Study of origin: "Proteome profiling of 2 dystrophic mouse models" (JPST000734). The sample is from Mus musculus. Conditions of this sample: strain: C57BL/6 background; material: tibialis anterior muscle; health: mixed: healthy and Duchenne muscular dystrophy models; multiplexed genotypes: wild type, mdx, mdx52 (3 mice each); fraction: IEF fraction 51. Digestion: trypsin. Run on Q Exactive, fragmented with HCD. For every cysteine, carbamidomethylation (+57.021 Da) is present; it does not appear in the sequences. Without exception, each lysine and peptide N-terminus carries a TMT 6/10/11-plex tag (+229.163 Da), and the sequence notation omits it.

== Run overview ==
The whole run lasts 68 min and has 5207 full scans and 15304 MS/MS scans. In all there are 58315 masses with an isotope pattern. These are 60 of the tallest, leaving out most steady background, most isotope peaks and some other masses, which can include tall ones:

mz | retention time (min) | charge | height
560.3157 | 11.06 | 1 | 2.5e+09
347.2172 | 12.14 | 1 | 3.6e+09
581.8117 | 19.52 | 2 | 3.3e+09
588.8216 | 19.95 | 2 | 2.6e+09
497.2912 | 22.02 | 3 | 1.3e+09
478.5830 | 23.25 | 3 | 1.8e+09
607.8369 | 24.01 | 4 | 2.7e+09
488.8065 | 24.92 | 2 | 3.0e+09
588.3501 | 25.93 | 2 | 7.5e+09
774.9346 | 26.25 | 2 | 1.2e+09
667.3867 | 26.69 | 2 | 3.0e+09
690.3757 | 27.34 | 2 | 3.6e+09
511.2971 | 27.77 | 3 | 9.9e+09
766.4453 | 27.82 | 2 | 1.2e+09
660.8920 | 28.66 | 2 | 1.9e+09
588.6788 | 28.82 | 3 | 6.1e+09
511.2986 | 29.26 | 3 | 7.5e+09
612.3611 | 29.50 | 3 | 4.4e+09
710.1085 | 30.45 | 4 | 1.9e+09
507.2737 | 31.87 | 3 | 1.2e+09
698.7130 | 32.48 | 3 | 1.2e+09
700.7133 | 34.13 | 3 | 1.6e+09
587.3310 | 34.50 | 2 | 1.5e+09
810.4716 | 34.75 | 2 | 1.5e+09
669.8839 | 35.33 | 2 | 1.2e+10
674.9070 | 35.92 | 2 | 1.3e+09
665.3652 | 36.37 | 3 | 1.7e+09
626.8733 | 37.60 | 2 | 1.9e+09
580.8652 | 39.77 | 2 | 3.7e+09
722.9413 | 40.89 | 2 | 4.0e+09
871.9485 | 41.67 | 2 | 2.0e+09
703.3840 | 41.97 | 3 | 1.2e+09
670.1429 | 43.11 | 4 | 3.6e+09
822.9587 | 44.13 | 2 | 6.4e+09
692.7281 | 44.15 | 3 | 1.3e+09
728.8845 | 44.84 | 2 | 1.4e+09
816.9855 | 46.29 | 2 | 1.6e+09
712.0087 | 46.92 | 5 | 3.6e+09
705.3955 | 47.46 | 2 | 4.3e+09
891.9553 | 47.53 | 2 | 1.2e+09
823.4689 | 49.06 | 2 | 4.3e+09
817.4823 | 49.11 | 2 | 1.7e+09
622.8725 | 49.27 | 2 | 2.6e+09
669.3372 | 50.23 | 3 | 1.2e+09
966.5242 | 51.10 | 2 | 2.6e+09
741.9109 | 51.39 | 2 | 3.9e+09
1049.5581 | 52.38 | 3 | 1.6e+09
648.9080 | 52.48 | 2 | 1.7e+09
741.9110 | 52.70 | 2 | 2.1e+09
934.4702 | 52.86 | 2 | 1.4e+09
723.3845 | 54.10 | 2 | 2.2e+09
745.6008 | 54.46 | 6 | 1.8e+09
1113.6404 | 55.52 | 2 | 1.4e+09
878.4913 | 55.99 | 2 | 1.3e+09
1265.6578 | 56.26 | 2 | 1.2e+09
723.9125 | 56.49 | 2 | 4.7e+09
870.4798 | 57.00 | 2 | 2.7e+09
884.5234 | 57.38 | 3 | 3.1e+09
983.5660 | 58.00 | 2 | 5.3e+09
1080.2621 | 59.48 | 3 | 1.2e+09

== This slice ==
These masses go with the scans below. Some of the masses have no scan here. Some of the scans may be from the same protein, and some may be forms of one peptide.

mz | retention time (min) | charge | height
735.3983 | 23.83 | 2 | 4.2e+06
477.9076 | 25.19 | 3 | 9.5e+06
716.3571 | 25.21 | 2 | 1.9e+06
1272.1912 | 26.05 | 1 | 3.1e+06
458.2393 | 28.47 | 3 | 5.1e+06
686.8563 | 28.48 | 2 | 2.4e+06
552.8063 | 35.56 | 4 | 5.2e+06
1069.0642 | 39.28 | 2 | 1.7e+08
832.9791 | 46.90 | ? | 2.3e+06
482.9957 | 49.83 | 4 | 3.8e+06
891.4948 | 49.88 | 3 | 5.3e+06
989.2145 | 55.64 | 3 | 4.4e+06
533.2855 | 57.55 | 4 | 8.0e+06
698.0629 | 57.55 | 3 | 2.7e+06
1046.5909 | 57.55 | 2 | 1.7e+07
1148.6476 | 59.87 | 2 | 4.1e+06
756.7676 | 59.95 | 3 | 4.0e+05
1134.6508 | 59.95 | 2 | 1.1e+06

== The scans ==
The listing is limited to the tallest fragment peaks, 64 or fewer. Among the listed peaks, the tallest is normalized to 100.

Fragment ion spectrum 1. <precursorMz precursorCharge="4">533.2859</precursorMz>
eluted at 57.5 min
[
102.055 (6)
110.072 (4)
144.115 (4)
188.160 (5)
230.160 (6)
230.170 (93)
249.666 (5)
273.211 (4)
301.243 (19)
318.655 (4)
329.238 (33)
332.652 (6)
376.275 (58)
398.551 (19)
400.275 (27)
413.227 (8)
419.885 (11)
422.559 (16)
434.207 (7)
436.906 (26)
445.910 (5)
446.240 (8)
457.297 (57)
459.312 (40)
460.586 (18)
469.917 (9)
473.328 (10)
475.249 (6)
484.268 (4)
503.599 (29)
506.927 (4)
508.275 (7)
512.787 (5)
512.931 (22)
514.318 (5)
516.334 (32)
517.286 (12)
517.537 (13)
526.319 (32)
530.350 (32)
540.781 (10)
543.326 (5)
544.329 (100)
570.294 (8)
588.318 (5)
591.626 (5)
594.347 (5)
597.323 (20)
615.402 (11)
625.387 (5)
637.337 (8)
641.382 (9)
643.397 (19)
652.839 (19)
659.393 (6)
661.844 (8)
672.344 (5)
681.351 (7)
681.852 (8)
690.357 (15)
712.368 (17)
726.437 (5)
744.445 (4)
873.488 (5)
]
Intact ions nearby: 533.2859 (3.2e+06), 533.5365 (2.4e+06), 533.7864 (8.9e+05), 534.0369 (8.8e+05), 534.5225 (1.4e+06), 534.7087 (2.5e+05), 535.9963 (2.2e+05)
Annotated peaks: 102.055 is imm E | 230.170 is tag ion | 301.243 is a1 | 329.238 is b1 | 376.275 is y1 | 400.275 is b2 | 457.297 is b3 | 459.312 is y2-CH4SO | 516.334 is a4 | 517.286 is parent-CH4SO^4+ | 517.537 is parent-CH4SO^4+ isotope | 526.319 is b4-H2O | 530.350 is y3-CH4SO | 544.329 is b4 | 594.347 is y3 | 615.402 is a5 | 625.387 is b5-H2O | 643.397 is b5 | 726.437 is b6-H2O | 744.445 is b6 | 873.488 is b7
Putative IDs:
* VAGSVTELIQAAEAM[Oxidation]K and a calcium ion in place of two protons (+37.947 Da), position not fixed by the fragments 0.90
Source protein: Talin-1 (Tln1, P26039)

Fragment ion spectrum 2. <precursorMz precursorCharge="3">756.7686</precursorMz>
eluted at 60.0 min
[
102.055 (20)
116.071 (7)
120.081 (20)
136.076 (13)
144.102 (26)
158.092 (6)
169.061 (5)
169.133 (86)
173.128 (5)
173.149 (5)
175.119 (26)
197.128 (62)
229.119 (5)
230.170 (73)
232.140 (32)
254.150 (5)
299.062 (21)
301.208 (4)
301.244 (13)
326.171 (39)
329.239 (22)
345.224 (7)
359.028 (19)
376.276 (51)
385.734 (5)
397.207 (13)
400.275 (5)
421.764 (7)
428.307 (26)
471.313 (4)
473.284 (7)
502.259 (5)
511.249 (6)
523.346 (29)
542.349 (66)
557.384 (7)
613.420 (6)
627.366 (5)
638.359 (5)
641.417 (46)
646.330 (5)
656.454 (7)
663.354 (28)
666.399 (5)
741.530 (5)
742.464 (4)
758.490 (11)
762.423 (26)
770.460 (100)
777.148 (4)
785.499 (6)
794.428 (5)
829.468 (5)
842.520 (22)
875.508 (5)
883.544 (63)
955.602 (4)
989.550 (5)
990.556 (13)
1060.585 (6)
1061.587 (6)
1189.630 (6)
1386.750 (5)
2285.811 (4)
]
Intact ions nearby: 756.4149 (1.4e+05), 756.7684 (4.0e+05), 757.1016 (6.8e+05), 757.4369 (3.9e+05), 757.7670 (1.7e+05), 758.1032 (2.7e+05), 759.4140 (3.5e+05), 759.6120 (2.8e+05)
Annotated peaks: 102.055 is imm E | 158.092 is y1-NH3 | 169.133 is int(PV-CO) | 175.119 is y1 | 197.128 is int(PV) | 229.119 is int(VE) | 230.170 is tag ion | 232.140 is y2 | 301.244 is a1 | 326.171 is int(PVE) | 329.239 is b1 | 345.224 is y3 | 397.207 is int(PVEA) | 428.307 is b2 | 473.284 is y4 | 511.249 is int(PVEAN) | 542.349 is b3 | 613.420 is a4 | 641.417 is b4 | 646.330 is y5-NH3 | 663.354 is y5 | 742.464 is a5 | 762.423 is y6 | 770.460 is b5 | 875.508 is y7 | 883.544 is b6 | 989.550 is y8 | 1060.585 is y9 | 1061.587 is y9 isotope | 1189.630 is y10
Putative IDs:
* VVNVELPVEANLVW[Trp->Kynurenin]QLGR 0.90
Source protein: Heat shock protein 105 kDa (Hsph1, Q61699)

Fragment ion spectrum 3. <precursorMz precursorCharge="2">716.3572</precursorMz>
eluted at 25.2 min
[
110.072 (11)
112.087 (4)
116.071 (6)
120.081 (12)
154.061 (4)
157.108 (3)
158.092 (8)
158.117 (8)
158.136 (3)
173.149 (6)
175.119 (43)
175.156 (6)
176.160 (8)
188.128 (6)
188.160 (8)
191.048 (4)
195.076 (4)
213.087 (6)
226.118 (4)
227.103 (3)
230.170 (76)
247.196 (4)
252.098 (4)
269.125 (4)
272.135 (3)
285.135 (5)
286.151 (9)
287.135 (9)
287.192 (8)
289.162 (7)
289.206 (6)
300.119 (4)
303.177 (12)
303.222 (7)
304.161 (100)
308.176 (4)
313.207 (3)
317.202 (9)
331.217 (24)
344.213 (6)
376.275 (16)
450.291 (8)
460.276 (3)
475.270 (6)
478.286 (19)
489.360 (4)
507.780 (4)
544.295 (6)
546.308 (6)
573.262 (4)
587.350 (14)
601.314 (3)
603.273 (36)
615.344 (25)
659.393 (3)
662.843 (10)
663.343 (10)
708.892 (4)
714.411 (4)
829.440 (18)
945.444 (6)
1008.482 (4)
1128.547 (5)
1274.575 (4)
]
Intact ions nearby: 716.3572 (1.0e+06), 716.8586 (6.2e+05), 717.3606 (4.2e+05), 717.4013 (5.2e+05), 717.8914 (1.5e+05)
Annotated peaks: 110.072 is imm H | 112.087 is imm R-NH3 | 120.081 is imm F | 157.108 is y1-H2O | 158.092 is y1-NH3 | 175.119 is y1 | 213.087 is int(PD) | 230.170 is tag ion | 285.135 is int(FH) | 286.151 is y2-H2O | 287.135 is y2-NH3 | 300.119 is int(DSP) | 303.222 is a1 | 304.161 is y2 | 331.217 is b1 | 450.291 is a2 | 460.276 is b2-H2O | 478.286 is b2 | 587.350 is a3 | 603.273 is y5 | 615.344 is b3 | 714.411 is b4 | 829.440 is b5 | 1128.547 is b8
Putative IDs:
* TFHVDSPDER 0.99
Source protein: RAC-beta serine/threonine-protein kinase (Akt2, Q60823)

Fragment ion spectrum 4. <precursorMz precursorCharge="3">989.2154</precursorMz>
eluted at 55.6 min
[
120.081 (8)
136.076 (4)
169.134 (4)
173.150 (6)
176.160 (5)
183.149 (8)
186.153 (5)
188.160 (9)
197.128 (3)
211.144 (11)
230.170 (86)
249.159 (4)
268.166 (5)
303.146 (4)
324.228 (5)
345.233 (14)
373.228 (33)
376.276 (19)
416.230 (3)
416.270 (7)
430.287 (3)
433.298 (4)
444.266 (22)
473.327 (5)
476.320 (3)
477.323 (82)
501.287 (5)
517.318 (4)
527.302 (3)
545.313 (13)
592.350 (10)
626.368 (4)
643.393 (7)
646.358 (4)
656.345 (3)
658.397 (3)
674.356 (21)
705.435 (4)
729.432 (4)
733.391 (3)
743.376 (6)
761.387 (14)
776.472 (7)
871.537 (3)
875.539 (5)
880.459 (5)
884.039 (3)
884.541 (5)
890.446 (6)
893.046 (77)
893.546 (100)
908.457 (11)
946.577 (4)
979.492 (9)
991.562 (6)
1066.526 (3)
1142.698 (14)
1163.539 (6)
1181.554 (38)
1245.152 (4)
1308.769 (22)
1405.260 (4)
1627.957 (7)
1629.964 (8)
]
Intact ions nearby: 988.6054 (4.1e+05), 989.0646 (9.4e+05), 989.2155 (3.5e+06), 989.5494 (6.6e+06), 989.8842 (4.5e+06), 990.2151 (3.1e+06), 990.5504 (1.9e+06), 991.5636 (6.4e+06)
Annotated peaks: 120.081 is imm F | 136.076 is imm Y | 169.134 is int(PV-CO) | 183.149 is int(PI-CO) | 197.128 is int(PV) | 211.144 is int(PI) | 230.170 is tag ion | 268.166 is int(PVA) | 324.228 is int(PIL) | 345.233 is a1 | 373.228 is b1 | 376.276 is y1 | 416.270 is a2 | 444.266 is b2 | 477.323 is y2 | 517.318 is a3 | 527.302 is b3-H2O | 545.313 is b3 | 592.350 is y3 | 643.393 is int(PILYR) | 646.358 is a4 | 656.345 is b4-H2O | 674.356 is b4 | 705.435 is y4 | 733.391 is a5 | 743.376 is b5-H2O | 761.387 is b5 | 776.472 is y5 | 875.539 is y6 | 880.459 is a6 | 884.039 is y14-H2O^2+ | 884.541 is y14-H2O^2+ isotope | 890.446 is b6-H2O | 893.046 is y14^2+ | 893.546 is y14^2+ isotope | 908.457 is b6 | 946.577 is y7 | 979.492 is b7 | 1066.526 is b8 | 1142.698 is y9 | 1163.539 is b9-H2O | 1181.554 is b9 | 1245.152 is b21^2+
Putative IDs:
* E[Methyl]ATESFASDPILYRPVAVALDTK 0.90
Source protein: Pyruvate kinase PKM (Pkm, P52480)

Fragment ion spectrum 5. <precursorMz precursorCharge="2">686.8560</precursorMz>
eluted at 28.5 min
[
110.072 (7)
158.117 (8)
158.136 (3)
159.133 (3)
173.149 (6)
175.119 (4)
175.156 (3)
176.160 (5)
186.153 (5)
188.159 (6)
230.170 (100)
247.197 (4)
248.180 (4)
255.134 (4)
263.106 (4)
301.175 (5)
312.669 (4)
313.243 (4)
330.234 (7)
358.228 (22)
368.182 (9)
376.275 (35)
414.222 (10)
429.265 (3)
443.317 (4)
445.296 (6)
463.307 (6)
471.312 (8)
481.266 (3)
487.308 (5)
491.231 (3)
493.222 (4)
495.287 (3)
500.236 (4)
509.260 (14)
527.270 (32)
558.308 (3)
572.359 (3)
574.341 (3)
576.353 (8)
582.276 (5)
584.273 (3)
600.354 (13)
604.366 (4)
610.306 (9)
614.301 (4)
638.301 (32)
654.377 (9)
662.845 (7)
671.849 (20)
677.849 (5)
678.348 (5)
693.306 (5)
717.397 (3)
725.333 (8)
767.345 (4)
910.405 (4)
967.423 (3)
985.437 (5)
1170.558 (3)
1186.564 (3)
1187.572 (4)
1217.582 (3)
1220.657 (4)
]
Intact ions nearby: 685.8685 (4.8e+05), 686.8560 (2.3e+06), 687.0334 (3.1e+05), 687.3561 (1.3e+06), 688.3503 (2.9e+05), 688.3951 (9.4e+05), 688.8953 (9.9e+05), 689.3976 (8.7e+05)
Annotated peaks: 230.170 is tag ion | 330.234 is a1 | 358.228 is b1 | 376.275 is y1 | 443.317 is a2 | 471.312 is b2 | 610.306 is a3 | 638.301 is b3 | 677.849 is parent-H2O^2+ | 678.348 is parent-H2O^2+ isotope | 717.397 is y4-H2O | 767.345 is b4
Putative IDs:
* QLEEETK with a calcium ion in place of two protons (+37.947 Da); the site is not settled 0.90
Source protein: Myosin-8 (Myh8, P13542) (or a close relative)

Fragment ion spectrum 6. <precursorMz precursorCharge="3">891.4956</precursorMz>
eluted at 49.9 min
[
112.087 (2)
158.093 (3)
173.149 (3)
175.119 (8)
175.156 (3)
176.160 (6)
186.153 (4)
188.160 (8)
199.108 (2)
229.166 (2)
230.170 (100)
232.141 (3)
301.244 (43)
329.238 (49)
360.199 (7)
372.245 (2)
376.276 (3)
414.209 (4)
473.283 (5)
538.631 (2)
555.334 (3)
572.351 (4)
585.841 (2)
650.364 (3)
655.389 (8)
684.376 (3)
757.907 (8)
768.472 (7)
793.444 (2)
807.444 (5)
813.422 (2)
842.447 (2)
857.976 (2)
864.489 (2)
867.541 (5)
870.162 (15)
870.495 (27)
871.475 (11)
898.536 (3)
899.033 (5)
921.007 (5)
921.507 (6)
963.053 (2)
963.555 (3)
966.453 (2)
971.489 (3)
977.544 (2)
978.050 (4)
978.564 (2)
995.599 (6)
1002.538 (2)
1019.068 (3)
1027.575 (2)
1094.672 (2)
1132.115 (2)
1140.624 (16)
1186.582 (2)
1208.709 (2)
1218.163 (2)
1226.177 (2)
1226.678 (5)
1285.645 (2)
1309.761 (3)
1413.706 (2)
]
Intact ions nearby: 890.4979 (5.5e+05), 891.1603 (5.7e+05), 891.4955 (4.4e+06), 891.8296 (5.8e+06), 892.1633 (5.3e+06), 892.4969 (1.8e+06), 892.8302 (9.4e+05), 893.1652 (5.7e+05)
Annotated peaks: 112.087 is imm R-NH3 | 158.093 is y1-NH3 | 175.119 is y1 | 230.170 is tag ion | 232.141 is y2 | 301.244 is a1 | 329.238 is b1 | 360.199 is y4 | 473.283 is y5 | 555.334 is b3 | 572.351 is y6 | 585.841 is b6^2+ | 650.364 is b7^2+ | 655.389 is y7-CH4SO | 684.376 is b4 | 757.907 is b9^2+ | 768.472 is y8-CH4SO | 807.444 is b10^2+ | 813.422 is b5 | 842.447 is int(PEEEK) | 867.541 is y9-CH4SO | 870.162 is parent-CH4SO^3+ | 870.495 is parent-CH4SO^3+ isotope | 871.475 is b11^2+ | 921.007 is b12^2+ | 921.507 is b12^2+ isotope | 971.489 is int(PEEEKE) | 977.544 is b13^2+ | 978.050 is b13^2+ isotope | 995.599 is y10-CH4SO | 1094.672 is y11-CH4SO | 1208.709 is y12-CH4SO | 1309.761 is y13-CH4SO
Putative IDs:
* VPEEEKETNVQVLM[Oxidation]VLGAGR 0.99
Source protein: Protein arginine N-methyltransferase 5 (Prmt5, Q8CIG8)

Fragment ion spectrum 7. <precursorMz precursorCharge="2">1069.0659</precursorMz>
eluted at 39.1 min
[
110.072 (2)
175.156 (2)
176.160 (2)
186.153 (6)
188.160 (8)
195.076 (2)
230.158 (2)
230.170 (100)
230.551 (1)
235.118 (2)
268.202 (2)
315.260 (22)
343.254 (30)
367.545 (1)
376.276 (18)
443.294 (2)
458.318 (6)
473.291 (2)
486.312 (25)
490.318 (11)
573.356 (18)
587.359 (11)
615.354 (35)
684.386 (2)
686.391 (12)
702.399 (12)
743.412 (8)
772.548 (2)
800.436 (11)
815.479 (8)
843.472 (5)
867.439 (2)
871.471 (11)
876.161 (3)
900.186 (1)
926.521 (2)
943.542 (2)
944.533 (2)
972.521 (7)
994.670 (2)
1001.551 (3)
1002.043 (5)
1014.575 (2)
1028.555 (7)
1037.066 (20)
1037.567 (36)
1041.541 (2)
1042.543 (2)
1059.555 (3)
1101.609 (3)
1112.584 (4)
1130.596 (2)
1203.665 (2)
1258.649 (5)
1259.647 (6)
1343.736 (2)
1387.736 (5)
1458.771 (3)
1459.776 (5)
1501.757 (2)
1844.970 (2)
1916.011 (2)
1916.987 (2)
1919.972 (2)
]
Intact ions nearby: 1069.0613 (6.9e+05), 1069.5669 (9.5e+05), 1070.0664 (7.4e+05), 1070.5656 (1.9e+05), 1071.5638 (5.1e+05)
Annotated peaks: 230.170 is tag ion | 315.260 is a1 | 343.254 is b1 | 376.276 is y1 | 458.318 is a2 | 473.291 is y2-NH3 | 486.312 is b2 | 490.318 is y2 | 573.356 is y3-CH4SO | 587.359 is a3 | 615.354 is b3 | 686.391 is b4 | 743.412 is b5 | 800.436 is b6 | 815.479 is y5-CH4SO | 843.472 is a7 | 871.471 is b7 | 943.542 is y6-CH4SO | 972.521 is b8 | 1014.575 is y7-CH4SO | 1037.066 is parent-CH4SO^2+ | 1037.567 is parent-CH4SO^2+ isotope | 1041.541 is b9-H2O | 1042.543 is b9-H2O isotope | 1059.555 is b9 | 1101.609 is y8-CH4SO | 1112.584 is b10-H2O | 1130.596 is b10 | 1258.649 is b11 | 1259.647 is b11 isotope | 1387.736 is y12-CH4SO | 1458.771 is y13-CH4SO | 1459.776 is y13-CH4SO isotope
Putative IDs:
* LE[Methyl]EAGGATSAQVE[Methyl]M[Oxidation]NK 0.90
Source protein: Myosin-8 (Myh8, P13542)

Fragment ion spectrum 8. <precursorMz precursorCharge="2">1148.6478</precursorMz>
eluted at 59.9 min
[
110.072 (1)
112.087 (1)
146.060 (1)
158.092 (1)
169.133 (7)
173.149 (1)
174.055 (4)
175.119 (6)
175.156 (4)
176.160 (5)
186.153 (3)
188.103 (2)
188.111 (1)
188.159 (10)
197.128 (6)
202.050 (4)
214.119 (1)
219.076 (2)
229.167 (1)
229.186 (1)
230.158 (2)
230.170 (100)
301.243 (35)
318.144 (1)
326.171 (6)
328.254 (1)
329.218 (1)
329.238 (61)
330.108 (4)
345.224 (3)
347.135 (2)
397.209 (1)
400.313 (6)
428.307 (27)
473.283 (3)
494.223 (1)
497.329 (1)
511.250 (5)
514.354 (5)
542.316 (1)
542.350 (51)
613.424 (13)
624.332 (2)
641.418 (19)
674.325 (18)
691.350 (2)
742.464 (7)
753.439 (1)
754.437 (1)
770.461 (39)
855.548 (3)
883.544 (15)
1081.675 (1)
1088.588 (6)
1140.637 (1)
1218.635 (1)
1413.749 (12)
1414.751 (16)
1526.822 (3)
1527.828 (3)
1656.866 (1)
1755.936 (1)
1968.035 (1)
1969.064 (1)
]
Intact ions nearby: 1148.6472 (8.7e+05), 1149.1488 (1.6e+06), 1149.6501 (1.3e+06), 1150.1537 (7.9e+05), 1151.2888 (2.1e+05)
Compared with scan 2, this peptide measures about 28.00 Da heavier. Shared peaks include that scan's b2, b3, b4, b5, b6, y1, y3 and y4. Shifted by that mass: that scan's y5 to 691.350, y9 to 1088.588.
Annotated peaks: 112.087 is imm R-NH3 | 158.092 is y1-NH3 | 169.133 is int(PV-CO) | 175.119 is y1 | 197.128 is int(PV) | 214.119 is int(VN) | 230.170 is tag ion | 301.243 is a1 | 318.144 is int(VW[Dioxidation]) | 326.171 is int(PVE) | 329.238 is b1 | 345.224 is y3 | 347.135 is int(W[Dioxidation]Q) | 397.209 is int(PVEA) | 400.313 is a2 | 428.307 is b2 | 473.283 is y4 | 511.250 is int(PVEAN) | 514.354 is a3 | 542.350 is b3 | 613.424 is a4 | 624.332 is int(PVEANL) | 641.418 is b4 | 674.325 is y5-NH3 | 691.350 is y5 | 742.464 is a5 | 753.439 is b5-NH3 | 770.461 is b5 | 855.548 is a6 | 883.544 is b6 | 1088.588 is y9 | 1413.749 is y12 | 1414.751 is y12 isotope | 1526.822 is y13 | 1527.828 is y13 isotope
Putative IDs:
* VVNVELPVEANLVW[Dioxidation]QLGR 0.90
Source protein: Heat shock protein 105 kDa (Hsph1, Q61699)

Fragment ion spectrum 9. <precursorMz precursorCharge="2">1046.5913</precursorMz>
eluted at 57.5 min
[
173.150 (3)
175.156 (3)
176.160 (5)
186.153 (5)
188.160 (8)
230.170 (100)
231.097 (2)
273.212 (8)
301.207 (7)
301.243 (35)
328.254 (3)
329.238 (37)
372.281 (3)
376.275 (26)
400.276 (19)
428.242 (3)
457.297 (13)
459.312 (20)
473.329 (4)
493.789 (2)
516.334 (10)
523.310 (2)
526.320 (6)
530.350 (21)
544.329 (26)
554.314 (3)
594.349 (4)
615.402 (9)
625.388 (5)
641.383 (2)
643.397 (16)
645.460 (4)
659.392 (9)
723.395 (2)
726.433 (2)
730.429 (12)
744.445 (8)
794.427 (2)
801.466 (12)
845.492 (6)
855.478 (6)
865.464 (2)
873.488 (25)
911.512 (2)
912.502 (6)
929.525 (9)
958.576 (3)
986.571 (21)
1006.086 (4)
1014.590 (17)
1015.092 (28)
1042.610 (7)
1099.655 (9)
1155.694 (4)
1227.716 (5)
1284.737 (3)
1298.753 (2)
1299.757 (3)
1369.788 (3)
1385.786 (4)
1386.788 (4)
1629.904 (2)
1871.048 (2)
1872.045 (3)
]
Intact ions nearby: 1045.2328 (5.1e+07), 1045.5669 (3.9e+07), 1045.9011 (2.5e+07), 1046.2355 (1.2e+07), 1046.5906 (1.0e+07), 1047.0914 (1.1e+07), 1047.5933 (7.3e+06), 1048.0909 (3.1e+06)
Against scan 1, the neutral mass is about 37.95 Da lighter. Shared peaks include scan 1's b2, b3, b4, b5, b6, b7, y1 and y3.
Annotated peaks: 230.170 is tag ion | 231.097 is int(TE) | 301.243 is a1 | 329.238 is b1 | 372.281 is a2 | 376.275 is y1 | 400.276 is b2 | 457.297 is b3 | 459.312 is y2-CH4SO | 516.334 is a4 | 523.310 is y2 | 526.320 is b4-H2O | 530.350 is y3-CH4SO | 544.329 is b4 | 594.349 is y3 | 615.402 is a5 | 625.388 is b5-H2O | 643.397 is b5 | 659.392 is y4-CH4SO | 723.395 is y4 | 726.433 is b6-H2O | 730.429 is y5-CH4SO | 744.445 is b6 | 794.427 is y5 | 801.466 is y6-CH4SO | 845.492 is a7 | 855.478 is b7-H2O | 865.464 is y6 | 873.488 is b7 | 929.525 is y7-CH4SO | 958.576 is a8 | 986.571 is b8 | 1014.590 is parent-CH4SO^2+ | 1015.092 is parent-CH4SO^2+ isotope | 1042.610 is y8-CH4SO | 1099.655 is b9 | 1155.694 is y9-CH4SO | 1227.716 is b10 | 1284.737 is y10-CH4SO | 1298.753 is b11 | 1299.757 is b11 isotope | 1369.788 is b12 | 1385.786 is y11-CH4SO | 1386.788 is y11-CH4SO isotope
Putative IDs:
* VAGSVTELIQAAEAM[Oxidation]K 0.99
Source protein: Talin-1 (Tln1, P26039)

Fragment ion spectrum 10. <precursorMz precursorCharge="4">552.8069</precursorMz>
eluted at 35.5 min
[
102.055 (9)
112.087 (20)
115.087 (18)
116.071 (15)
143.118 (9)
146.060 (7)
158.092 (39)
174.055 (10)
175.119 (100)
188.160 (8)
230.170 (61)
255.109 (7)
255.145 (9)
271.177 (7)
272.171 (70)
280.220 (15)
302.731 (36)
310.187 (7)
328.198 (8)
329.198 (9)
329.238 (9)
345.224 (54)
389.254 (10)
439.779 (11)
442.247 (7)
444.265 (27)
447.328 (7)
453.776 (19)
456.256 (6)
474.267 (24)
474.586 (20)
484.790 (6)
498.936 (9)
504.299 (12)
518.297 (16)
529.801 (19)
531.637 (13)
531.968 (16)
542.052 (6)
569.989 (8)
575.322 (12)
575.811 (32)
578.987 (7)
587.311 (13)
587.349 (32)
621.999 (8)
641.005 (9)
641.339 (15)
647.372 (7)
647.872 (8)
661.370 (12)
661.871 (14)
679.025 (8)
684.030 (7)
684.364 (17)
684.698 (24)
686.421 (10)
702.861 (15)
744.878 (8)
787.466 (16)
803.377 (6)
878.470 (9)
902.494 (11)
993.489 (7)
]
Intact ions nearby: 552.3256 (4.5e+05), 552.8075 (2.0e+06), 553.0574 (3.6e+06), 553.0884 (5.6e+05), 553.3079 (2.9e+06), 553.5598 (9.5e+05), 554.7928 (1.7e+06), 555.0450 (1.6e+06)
Annotated peaks: 102.055 is imm E | 112.087 is imm R-NH3 | 158.092 is y1-NH3 | 175.119 is y1 | 230.170 is tag ion | 271.177 is y2-NH3 | 328.198 is y3-NH3 | 345.224 is y3 | 389.254 is b2^2+ | 453.776 is b3^2+ | 456.256 is y4-H2O | 474.267 is y4 | 474.586 is b7^3+ | 518.297 is b4^2+ | 529.801 is y9^2+ | 575.811 is b5^2+ | 578.987 is b10^3+ | 587.311 is y10^2+ | 587.349 is y5 | 621.999 is b11^3+ | 641.005 is b12^3+ | 641.339 is b12^3+ isotope | 686.421 is y6 | 702.861 is b7-NH3^2+ | 787.466 is y7 | 902.494 is y8
Putative IDs:
* KW[Trp->Kynurenin]EEDRDTVIEGLR 0.90
Source protein: 1-acyl-sn-glycerol-3-phosphate acyltransferase gamma (Agpat3, Q9D517)

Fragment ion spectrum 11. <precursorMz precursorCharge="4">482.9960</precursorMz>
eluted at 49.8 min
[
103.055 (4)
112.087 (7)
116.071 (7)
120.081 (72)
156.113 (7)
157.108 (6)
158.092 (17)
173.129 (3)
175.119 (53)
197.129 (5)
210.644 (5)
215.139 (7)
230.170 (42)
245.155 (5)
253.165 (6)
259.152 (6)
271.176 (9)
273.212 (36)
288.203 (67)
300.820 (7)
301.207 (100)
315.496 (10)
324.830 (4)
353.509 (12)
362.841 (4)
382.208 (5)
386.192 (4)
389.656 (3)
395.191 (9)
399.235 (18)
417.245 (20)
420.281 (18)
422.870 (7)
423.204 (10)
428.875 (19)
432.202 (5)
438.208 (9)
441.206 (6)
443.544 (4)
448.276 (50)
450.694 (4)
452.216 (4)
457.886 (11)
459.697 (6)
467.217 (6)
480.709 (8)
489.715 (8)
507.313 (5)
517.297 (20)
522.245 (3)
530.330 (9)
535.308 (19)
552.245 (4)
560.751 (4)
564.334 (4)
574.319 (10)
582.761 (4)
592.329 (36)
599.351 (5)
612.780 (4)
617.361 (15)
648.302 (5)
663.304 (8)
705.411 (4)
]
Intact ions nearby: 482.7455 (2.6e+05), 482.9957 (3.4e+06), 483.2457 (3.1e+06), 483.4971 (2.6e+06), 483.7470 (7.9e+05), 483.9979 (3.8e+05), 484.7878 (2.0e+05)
Annotated peaks: 112.087 is imm R-NH3 | 120.081 is imm F | 157.108 is y1-H2O | 158.092 is y1-NH3 | 175.119 is y1 | 197.129 is int(LT-H2O) | 215.139 is int(LT) | 230.170 is tag ion | 271.176 is y2-NH3 | 273.212 is a1 | 288.203 is y2 | 301.207 is b1 | 399.235 is y3-H2O | 417.245 is y3 | 420.281 is a2 | 432.202 is y7-H2O^2+ | 441.206 is y7^2+ | 448.276 is b2 | 489.715 is y8-NH3^2+ | 507.313 is a3 | 517.297 is b3-H2O | 530.330 is y4 | 535.308 is b3 | 564.334 is a4 | 574.319 is b4-H2O | 592.329 is b4 | 599.351 is y5-H2O | 612.780 is y10^2+ | 617.361 is y5 | 705.411 is b5
Putative IDs:
* AFSGLTQNPESIELR plus a calcium ion in place of two protons (+37.947 Da), site not determined 0.90
Source protein: Thrombospondin-4 (Thbs4, Q9Z1T2)

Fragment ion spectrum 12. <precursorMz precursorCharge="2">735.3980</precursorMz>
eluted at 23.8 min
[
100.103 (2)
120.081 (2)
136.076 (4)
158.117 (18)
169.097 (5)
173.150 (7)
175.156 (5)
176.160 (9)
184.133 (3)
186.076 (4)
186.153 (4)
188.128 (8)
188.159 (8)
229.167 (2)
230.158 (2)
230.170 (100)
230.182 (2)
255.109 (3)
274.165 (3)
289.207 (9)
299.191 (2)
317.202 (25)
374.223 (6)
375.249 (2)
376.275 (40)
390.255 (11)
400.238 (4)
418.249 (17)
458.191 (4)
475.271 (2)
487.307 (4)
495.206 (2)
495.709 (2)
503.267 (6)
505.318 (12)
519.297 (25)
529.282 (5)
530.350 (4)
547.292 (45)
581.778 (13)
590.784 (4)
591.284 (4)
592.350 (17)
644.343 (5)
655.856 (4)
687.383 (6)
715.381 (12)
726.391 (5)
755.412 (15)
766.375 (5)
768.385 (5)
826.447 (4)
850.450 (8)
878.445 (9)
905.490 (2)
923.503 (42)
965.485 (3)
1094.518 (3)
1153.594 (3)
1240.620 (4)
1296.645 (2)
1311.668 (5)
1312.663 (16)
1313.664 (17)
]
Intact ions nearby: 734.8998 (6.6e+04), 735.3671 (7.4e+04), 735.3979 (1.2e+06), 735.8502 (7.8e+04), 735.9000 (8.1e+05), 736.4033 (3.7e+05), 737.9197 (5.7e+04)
Annotated peaks: 136.076 is imm Y | 169.097 is int(PA) | 230.170 is tag ion | 289.207 is a1 | 317.202 is b1 | 376.275 is y1 | 390.255 is a2 | 400.238 is b2-H2O | 418.249 is b2 | 487.307 is y2-H2O | 505.318 is y2 | 519.297 is a3 | 529.282 is b3-H2O | 547.292 is b3 | 592.350 is y3 | 644.343 is b4 | 687.383 is a5 | 715.381 is b5 | 726.391 is parent-H2O^2+ | 755.412 is y4 | 826.447 is y5 | 850.450 is a6 | 878.445 is b6 | 905.490 is y6-H2O | 923.503 is y6 | 965.485 is b7 | 1094.518 is b8 | 1153.594 is y8
Putative IDs:
* STEPAYSEK 0.99
Source protein: Elongation factor 1-alpha 2 (Eef1a2, P62631)

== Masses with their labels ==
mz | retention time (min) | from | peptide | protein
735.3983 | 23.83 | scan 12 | STEPAYSEK | Eef1a2
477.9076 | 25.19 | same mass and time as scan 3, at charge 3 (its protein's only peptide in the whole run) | TFHVDSPDER | Akt2 (rests on one peptide)
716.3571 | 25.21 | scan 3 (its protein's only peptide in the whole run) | TFHVDSPDER | Akt2 (rests on one peptide)
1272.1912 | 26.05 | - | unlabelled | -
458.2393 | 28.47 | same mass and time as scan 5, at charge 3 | QLEEETK + a calcium ion in place of two protons (+37.947 Da) (site open) | Myh8 (or a close relative)
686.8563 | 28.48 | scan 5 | QLEEETK plus a calcium ion in place of two protons (+37.947 Da), site not determined | Myh8 (or a close relative)
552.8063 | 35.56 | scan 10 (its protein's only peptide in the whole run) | KW[Trp->Kynurenin]EEDRDTVIEGLR | Agpat3 (rests on one peptide)
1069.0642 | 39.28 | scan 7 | LE[Methyl]EAGGATSAQVE[Methyl]M[Oxidation]NK | Myh8
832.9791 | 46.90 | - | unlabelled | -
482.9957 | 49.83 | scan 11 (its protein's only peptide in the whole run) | AFSGLTQNPESIELR + a calcium ion in place of two protons (+37.947 Da) (site open) | Thbs4 (rests on one peptide)
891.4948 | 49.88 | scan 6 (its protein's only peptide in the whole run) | VPEEEKETNVQVLM[Oxidation]VLGAGR | Prmt5 (rests on one peptide)
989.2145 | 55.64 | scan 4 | E[Methyl]ATESFASDPILYRPVAVALDTK | Pkm
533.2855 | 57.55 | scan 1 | VAGSVTELIQAAEAM[Oxidation]K, carrying a calcium ion in place of two protons (+37.947 Da) at an undetermined site | Tln1
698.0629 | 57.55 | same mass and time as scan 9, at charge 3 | VAGSVTELIQAAEAM[Oxidation]K | Tln1
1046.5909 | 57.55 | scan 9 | VAGSVTELIQAAEAM[Oxidation]K | Tln1
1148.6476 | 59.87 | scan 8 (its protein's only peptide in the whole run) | VVNVELPVEANLVW[Dioxidation]QLGR | Hsph1 (rests on one peptide)
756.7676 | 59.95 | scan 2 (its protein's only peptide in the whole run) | VVNVELPVEANLVW[Trp->Kynurenin]QLGR | Hsph1 (rests on one peptide)
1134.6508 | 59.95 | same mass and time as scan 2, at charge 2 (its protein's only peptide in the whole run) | VVNVELPVEANLVW[Trp->Kynurenin]QLGR | Hsph1 (rests on one peptide)

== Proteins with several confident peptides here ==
- Scans 5 and 7: 2 peptides of Myosin-8 (Myh8, P13542). These scans cover residues 1153-1168 and 1321-1327 of its 1937 residues. 1 of the peptides could also come from a close relative.